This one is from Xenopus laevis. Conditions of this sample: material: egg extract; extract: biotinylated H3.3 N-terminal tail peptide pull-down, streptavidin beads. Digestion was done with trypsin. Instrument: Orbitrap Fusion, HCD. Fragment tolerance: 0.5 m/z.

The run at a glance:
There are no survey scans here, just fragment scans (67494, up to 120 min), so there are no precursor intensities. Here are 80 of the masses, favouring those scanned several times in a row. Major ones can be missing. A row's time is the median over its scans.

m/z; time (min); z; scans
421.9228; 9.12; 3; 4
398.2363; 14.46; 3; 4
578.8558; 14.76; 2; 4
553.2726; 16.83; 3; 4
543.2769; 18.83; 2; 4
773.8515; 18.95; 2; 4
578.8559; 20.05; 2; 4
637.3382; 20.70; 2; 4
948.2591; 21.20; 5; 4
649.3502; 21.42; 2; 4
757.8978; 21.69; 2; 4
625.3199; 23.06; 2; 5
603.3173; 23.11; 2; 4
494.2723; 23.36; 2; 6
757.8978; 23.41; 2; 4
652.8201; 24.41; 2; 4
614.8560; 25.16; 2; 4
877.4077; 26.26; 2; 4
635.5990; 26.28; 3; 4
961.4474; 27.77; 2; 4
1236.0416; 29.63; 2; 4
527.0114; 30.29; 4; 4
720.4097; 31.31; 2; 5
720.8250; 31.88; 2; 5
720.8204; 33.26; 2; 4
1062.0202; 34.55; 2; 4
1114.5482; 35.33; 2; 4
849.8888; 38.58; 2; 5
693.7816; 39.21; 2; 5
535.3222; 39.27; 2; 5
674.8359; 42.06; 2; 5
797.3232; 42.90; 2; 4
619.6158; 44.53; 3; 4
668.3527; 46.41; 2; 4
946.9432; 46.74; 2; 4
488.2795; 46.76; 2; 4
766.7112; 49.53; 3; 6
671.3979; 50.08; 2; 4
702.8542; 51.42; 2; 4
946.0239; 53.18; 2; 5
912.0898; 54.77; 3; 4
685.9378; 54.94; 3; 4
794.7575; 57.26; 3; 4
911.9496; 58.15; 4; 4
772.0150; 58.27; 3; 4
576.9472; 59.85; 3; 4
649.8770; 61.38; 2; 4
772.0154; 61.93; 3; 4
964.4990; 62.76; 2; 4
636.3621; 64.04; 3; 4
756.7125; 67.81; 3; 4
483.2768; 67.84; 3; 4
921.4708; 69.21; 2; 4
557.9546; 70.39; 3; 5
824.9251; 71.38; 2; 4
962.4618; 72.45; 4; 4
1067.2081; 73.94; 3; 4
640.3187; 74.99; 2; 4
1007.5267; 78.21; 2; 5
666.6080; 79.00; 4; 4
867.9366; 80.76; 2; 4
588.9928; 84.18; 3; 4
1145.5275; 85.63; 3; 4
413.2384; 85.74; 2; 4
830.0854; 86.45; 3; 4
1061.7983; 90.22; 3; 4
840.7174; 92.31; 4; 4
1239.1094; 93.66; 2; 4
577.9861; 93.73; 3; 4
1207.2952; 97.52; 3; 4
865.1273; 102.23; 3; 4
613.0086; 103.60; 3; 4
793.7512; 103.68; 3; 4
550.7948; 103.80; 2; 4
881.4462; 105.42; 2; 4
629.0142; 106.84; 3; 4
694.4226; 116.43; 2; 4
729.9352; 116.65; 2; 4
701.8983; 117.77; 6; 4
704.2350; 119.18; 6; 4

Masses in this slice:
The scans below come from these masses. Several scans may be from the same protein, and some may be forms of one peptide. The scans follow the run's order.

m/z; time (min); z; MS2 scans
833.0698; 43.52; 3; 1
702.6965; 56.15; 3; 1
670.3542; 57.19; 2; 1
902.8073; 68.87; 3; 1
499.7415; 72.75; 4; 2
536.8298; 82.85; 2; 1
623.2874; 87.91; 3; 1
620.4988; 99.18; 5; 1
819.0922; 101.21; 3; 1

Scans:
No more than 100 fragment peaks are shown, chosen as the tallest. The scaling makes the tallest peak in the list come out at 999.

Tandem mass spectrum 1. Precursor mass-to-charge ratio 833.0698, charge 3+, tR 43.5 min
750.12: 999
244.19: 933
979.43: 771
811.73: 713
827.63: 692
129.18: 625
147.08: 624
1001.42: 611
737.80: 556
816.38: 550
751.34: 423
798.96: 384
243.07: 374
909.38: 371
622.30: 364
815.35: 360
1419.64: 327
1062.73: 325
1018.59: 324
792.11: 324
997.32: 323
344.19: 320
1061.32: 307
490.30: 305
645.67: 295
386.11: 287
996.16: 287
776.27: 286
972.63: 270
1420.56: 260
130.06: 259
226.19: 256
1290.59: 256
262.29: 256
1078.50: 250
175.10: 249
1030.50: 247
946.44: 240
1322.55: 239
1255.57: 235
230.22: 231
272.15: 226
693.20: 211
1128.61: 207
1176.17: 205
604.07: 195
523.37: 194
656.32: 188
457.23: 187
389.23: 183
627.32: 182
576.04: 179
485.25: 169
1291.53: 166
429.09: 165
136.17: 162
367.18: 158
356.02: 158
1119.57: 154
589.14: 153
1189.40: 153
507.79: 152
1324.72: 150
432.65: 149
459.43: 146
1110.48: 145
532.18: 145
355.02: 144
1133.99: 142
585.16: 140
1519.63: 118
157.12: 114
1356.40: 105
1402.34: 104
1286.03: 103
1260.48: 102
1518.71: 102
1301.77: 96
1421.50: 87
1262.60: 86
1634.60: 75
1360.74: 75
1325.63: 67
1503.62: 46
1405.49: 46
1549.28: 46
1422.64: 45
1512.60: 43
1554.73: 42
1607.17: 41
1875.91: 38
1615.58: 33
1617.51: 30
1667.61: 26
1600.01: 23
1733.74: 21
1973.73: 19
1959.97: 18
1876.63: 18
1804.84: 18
Fragment assignments:
y1: 175.10
y2: 272.15
y3: 386.11
y4: 523.37
y4++: 262.29
y5: 622.30
y6: 751.34
y7++: 432.65
y8: 979.43
y8++: 490.30
y9: 1078.50
y11: 1322.55
y13++: 776.27
b8: 946.44
b11: 1290.59
b11++: 645.67
b12: 1419.64
b13: 1518.71
b16: 1875.91
y1-H2O: 157.12
b14-H2O: 1615.58
imm Y: 136.17
b11 isotope: 1291.53
b12 isotope: 1420.56
b13 isotope: 1519.63
Match: AALIREYEDNDEVDIEVHNPR
Posterior probability: 0.99
From: a variant or close relative of Cleavage and polyadenylation specificity factor subunit 3 (cpsf3.L, Q5XGZ1)

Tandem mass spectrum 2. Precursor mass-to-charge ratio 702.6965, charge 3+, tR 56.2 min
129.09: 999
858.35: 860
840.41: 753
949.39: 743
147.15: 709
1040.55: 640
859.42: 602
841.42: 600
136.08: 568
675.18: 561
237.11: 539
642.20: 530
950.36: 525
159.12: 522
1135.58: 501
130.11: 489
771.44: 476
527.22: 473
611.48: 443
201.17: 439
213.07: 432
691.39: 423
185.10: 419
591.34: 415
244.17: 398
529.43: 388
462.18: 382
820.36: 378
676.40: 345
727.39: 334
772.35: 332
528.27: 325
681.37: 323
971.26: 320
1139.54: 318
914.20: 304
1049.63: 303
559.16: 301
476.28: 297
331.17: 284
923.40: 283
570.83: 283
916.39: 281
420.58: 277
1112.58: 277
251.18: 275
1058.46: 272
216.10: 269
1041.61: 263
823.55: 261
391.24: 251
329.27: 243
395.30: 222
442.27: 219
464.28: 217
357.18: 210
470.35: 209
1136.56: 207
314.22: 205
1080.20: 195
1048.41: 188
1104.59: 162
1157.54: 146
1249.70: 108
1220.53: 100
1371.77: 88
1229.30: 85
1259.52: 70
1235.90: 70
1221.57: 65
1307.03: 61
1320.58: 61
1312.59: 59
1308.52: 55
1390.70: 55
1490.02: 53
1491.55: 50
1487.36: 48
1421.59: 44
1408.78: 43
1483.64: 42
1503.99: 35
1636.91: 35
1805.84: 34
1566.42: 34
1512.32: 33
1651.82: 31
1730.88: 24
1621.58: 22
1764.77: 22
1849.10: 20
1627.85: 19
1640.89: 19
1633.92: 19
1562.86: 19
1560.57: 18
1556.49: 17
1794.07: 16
Fragment assignments:
y1: 147.15
y3: 391.24
y4: 462.18
y5: 591.34
y7: 820.36
y8: 949.39
y9: 1048.41
y10: 1135.58
b2++: 136.08
b3: 357.18
b5: 527.22
b6: 642.20
b7: 771.44
b10: 1058.46
b11: 1157.54
a3: 329.27
a1 or y1-H2O: 129.09
y15++ or b8-H2O: 840.41
b8 or b16++: 858.35
y8 isotope: 950.36
y10 isotope: 1136.56
Match: RLSAVDESLSVETQEAMLK
Posterior probability: 0.99
From: ERO1-like protein alpha (ero1a, Q6DD71)

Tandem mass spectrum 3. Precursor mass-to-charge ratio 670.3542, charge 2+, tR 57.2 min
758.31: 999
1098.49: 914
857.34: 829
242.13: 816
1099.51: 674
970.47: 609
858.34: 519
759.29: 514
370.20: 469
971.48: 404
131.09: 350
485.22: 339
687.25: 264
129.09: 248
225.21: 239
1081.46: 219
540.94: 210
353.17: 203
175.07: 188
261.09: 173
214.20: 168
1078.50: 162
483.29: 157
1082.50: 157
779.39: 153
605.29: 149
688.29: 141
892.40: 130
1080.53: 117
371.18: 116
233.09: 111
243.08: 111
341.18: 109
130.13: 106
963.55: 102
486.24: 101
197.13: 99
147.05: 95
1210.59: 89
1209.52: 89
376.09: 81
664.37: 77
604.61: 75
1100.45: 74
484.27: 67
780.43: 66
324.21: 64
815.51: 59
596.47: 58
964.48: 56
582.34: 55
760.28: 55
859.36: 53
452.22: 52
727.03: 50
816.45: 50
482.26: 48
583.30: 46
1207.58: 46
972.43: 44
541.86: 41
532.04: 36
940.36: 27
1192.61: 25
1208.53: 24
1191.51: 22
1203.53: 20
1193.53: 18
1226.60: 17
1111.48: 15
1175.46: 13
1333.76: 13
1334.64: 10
Fragment assignments:
y1: 175.07
y3: 485.22
y5: 687.25
y6: 758.31
y7: 857.34
y8: 970.47
y9: 1098.49
y10: 1226.60
b2: 242.13
b3: 370.20
b4: 483.29
b5: 582.34
y9-H2O: 1080.53
y9-NH3: 1081.46
y9-H2O++: 540.94
y10-NH3: 1209.52
b2-NH3: 225.21
b3-NH3: 353.17
a2: 214.20
b3 isotope: 371.18
b4 isotope: 484.27
y3 isotope: 486.24
y5 isotope: 688.29
y6 isotope: 759.29
y7 isotope: 858.34
y8 isotope: 971.48
y9-NH3 isotope: 1082.50
y9 isotope: 1099.51
Match: LQQLVASDYFR
Posterior probability: 0.99
From: ERO1-like protein alpha (ero1a, Q6DD71)

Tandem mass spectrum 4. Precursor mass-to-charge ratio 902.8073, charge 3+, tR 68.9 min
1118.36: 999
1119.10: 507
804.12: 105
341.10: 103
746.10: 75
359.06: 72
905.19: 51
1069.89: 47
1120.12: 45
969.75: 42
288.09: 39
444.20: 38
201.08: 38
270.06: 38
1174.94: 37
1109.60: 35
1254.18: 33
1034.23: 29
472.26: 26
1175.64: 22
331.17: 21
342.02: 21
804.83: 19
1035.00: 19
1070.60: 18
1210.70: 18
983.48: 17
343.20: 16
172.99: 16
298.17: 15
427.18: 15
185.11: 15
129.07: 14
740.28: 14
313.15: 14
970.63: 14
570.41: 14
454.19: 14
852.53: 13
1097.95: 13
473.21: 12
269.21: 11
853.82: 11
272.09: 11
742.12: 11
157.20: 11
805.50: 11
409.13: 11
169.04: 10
Fragment assignments:
y3: 331.17
y15++: 804.12
y17++: 905.19
y18++: 969.75
y19++: 1034.23
y20++: 1069.89
y21++: 1118.36
y22++: 1174.94
b2: 201.08
b3: 288.09
b4: 359.06
b5: 472.26
b3-H2O: 270.06
b4-H2O: 341.10
Match: AESAIPAEESDQLLIRPLGAGQEVGR
Posterior probability: 0.99
From: Cleavage and polyadenylation specificity factor subunit 3 (cpsf3.L, Q5XGZ1)

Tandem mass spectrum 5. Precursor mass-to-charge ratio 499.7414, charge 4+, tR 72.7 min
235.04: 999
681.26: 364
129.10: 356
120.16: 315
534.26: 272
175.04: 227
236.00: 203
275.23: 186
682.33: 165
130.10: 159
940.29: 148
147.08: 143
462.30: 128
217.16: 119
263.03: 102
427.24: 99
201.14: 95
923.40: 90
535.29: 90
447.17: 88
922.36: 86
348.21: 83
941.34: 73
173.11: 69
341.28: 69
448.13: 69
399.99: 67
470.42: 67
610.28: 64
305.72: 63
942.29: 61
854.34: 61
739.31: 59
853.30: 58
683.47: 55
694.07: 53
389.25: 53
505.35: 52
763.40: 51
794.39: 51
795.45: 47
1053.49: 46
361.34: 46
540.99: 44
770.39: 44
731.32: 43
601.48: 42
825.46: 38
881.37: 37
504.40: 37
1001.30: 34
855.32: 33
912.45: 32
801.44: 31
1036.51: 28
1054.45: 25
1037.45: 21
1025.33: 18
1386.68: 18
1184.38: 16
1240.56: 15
Fragment assignments:
y1: 147.08
y2: 275.23
y4: 447.17
y5: 534.26
y6: 681.26
y6++: 341.28
y7: 794.39
y8: 881.37
y12: 1386.68
y12++: 694.07
b2: 263.03
b5: 610.28
b5++: 305.72
b8: 1001.30
y1-H2O: 129.10
b6-H2O: 739.31
b7-H2O: 854.34
a2: 235.04
imm F: 120.16
y5 isotope: 535.29
y6 isotope: 682.33
b7-H2O isotope: 855.32
Match: DFPLHFDENSLFSGDKK
Posterior probability: 0.99
From: ERO1-like protein alpha (ero1a, Q6DD71)

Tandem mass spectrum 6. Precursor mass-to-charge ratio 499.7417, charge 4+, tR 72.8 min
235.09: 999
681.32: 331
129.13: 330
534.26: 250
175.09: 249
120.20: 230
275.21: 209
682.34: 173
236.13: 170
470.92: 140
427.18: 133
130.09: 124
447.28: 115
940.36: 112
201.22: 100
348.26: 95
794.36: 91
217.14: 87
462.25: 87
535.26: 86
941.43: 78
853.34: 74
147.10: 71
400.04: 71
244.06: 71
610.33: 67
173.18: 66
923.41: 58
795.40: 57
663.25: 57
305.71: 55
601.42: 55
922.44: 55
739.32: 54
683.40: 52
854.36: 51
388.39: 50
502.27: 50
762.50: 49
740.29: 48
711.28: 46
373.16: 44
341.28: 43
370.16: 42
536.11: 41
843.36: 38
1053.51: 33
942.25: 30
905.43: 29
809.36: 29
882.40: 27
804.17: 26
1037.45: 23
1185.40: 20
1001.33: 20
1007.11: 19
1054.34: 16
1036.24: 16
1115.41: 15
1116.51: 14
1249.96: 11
The same precursor as scan 5 and at about the same time. The peaks in common include scan 5's b8, y1, y2, y4, y5, y6, y6++ and y7.
Fragment assignments:
y1: 147.10
y2: 275.21
y4: 447.28
y5: 534.26
y6: 681.32
y6++: 341.28
y7: 794.36
y13++: 762.50
b5: 610.33
b5++: 305.71
b8: 1001.33
b9: 1115.41
y1-H2O: 129.13
y3-NH3: 373.16
y6-H2O: 663.25
b6-H2O: 739.32
a2: 235.09
imm F: 120.20
y5 isotope: 535.26
y6 isotope: 682.34
y7 isotope: 795.40
Match: DFPLHFDENSLFSGDKK
Posterior probability: 0.99
From: ERO1-like protein alpha (ero1a, Q6DD71)

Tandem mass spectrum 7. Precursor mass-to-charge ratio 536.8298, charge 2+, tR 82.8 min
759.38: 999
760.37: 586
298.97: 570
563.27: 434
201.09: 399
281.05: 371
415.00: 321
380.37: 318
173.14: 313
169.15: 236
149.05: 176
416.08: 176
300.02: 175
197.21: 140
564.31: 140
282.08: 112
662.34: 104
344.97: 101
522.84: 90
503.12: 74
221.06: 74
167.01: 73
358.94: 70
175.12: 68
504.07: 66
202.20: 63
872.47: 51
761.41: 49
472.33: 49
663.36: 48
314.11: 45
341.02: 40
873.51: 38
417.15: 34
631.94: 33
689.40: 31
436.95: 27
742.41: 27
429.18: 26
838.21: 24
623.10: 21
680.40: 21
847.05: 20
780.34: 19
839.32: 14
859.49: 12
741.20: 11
Fragment assignments:
y1: 175.12
y5: 563.27
y6: 662.34
y7: 759.38
y7++: 380.37
y8: 872.47
y8++: 436.95
b2: 201.09
b3: 314.11
y7-NH3: 742.41
a2: 173.14
y5 isotope: 564.31
y6 isotope: 663.36
y7 isotope: 760.37
Match: SLIPVFALGR
Posterior probability: 0.99
From: Cleavage and polyadenylation specificity factor subunit 3 (cpsf3.L, Q5XGZ1)

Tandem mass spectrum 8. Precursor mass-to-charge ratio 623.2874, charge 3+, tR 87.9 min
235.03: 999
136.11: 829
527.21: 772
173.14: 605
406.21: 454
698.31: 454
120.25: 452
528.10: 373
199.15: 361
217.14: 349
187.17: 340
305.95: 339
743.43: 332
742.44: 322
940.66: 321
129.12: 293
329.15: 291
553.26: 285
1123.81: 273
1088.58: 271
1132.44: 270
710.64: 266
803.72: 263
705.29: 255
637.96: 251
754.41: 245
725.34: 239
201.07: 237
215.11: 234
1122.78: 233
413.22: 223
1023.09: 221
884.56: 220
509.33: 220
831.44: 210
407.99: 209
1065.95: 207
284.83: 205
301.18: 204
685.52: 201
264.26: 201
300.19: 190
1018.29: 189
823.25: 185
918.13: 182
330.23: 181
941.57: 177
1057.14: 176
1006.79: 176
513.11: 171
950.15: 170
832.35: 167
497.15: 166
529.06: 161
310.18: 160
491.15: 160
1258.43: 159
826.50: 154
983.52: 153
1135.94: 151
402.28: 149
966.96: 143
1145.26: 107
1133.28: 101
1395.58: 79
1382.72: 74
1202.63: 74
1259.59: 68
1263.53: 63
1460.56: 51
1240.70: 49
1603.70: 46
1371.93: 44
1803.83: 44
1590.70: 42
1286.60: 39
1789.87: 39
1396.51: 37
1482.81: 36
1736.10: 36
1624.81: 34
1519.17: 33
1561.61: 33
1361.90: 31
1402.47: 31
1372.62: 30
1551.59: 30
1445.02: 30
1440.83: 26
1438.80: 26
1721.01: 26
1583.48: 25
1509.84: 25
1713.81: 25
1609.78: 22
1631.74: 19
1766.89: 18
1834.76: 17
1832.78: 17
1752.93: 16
Against scan 5, this peptide measures about 128.10 Da lighter. Shared peaks include scan 5's b5++. Moved by the same mass: that scan's y5 to 406.21 (y4 here), y6 to 553.26 (y5 here), y12 to 1258.43 (y11 here).
Fragment assignments:
y4: 406.21
y5: 553.26
y11: 1258.43
y12: 1395.58
y12++: 698.31
y15: 1752.93
b5++: 305.95
b10: 1202.63
y1-H2O: 129.12
y3-H2O: 301.18
y11-H2O: 1240.70
b8-H2O: 983.52
a2: 235.03
y14++ or b14++: 803.72
imm F: 120.25
y11 isotope: 1259.59
y12 isotope: 1396.51
Match: DFPLHFDENSLFSGDK
Posterior probability: 0.90
From: ERO1-like protein alpha (ero1a, Q6DD71)

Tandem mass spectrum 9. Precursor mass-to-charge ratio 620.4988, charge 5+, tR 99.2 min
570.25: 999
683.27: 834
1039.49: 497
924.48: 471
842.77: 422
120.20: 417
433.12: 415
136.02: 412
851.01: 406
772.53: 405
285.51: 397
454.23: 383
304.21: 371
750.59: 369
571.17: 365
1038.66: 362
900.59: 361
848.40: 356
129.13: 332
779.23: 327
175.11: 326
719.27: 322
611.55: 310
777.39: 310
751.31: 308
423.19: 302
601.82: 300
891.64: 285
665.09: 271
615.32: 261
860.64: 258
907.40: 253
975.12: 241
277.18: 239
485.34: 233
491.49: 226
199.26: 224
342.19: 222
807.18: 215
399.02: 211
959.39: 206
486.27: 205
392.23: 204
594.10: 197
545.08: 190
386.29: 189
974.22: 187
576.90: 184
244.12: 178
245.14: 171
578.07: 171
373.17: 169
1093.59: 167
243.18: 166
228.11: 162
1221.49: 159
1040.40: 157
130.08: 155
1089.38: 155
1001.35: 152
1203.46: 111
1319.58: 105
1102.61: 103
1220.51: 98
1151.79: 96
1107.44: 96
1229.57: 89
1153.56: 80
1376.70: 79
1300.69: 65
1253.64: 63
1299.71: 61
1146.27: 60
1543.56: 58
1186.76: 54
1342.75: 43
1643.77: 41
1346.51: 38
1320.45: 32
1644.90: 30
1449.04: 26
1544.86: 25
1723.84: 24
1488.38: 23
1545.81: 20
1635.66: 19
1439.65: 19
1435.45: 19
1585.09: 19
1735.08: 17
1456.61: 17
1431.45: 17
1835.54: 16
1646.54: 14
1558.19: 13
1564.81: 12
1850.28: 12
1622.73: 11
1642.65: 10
Fragment assignments:
y1: 175.11
y2: 304.21
y3: 433.12
y4: 570.25
y5: 683.27
y6++: 399.02
y7: 924.48
y8: 1039.49
y9++: 576.90
y10: 1299.71
y12++: 772.53
y14+++: 594.10
b2: 228.11
b3: 342.19
b11: 1319.58
b12: 1456.61
b15++: 900.59
b16++: 974.22
y7-NH3: 907.40
b15-H2O++: 891.64
imm F: 120.20
y4 isotope: 571.17
y8 isotope: 1040.40
b11 isotope: 1320.45
Match: VQNRDGEFELMHVDEFIDQLLHEER
Posterior probability: 0.99
From: Pre-mRNA-splicing factor 38A (prpf38a, Q4FZQ6)

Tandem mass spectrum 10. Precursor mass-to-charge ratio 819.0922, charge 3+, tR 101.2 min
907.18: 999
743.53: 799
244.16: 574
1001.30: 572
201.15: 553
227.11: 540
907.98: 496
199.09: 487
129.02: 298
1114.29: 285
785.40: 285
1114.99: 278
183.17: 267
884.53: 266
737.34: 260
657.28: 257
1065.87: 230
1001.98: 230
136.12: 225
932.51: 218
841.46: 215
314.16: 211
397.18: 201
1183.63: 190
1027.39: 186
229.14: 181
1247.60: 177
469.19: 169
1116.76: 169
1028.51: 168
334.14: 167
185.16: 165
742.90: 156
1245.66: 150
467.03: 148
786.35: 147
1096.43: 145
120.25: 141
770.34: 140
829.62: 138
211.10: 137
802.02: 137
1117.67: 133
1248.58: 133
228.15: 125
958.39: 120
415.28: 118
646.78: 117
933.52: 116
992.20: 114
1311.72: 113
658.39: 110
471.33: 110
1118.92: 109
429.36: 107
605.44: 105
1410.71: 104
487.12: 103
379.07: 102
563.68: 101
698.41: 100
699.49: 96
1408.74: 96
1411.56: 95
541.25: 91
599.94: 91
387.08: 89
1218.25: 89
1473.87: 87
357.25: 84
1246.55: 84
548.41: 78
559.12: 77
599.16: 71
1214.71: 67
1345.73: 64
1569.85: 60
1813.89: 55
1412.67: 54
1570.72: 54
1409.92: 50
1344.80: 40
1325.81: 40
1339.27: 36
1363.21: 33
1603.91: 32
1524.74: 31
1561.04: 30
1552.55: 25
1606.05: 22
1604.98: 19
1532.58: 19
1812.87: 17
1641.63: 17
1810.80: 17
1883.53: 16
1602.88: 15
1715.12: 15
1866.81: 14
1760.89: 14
Fragment assignments:
y2: 244.16
y3: 357.25
y4: 471.33
y6: 657.28
y7: 785.40
y8: 932.51
y8++: 467.03
y10: 1116.76
y10++: 559.12
y11: 1245.66
y12: 1344.80
y13: 1473.87
y13++: 737.34
y14: 1602.88
y14++: 802.02
y16: 1812.87
y16++: 907.18
y18++: 1001.30
y19++: 1065.87
y20++: 1114.29
y20+++: 743.53
b2: 229.14
b13: 1410.71
y1-H2O: 129.02
y2-NH3: 227.11
b2-H2O: 211.10
a2: 201.15
imm F: 120.25
y6 isotope: 658.39
y7 isotope: 786.35
y8 isotope: 933.52
y10 isotope: 1117.67
y11 isotope: 1246.55
b13 isotope: 1411.56
Match: EVPESTPIEEVEALFKGENLPK
Posterior probability: 0.99
From: Uncharacterized protein larp4b.L isoform X1 (larp4b.L, A0A8J0VIJ7)

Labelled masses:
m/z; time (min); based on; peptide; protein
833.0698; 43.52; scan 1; AALIREYEDNDEVDIEVHNPR; a variant or close relative of cpsf3.L
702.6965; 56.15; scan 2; RLSAVDESLSVETQEAMLK; ero1a
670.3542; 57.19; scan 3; LQQLVASDYFR; ero1a
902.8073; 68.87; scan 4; AESAIPAEESDQLLIRPLGAGQEVGR; cpsf3.L
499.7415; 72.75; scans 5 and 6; DFPLHFDENSLFSGDKK; ero1a
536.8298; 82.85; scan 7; SLIPVFALGR; cpsf3.L
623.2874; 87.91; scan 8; DFPLHFDENSLFSGDK; ero1a
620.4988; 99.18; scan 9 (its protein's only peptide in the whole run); VQNRDGEFELMHVDEFIDQLLHEER; prpf38a (rests on one peptide)
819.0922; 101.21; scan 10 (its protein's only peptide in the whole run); EVPESTPIEEVEALFKGENLPK; larp4b.L (rests on one peptide)

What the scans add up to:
- Scans 1, 4 and 7: 3 peptides of Cleavage and polyadenylation specificity factor subunit 3 (cpsf3.L, Q5XGZ1) or of its close relatives.
- Scans 2, 3, 5, 6 and 8: 4 peptides of ERO1-like protein alpha (ero1a, Q6DD71). These scans cover residues 61-71, 134-152 and 351-367 of its 465 residues.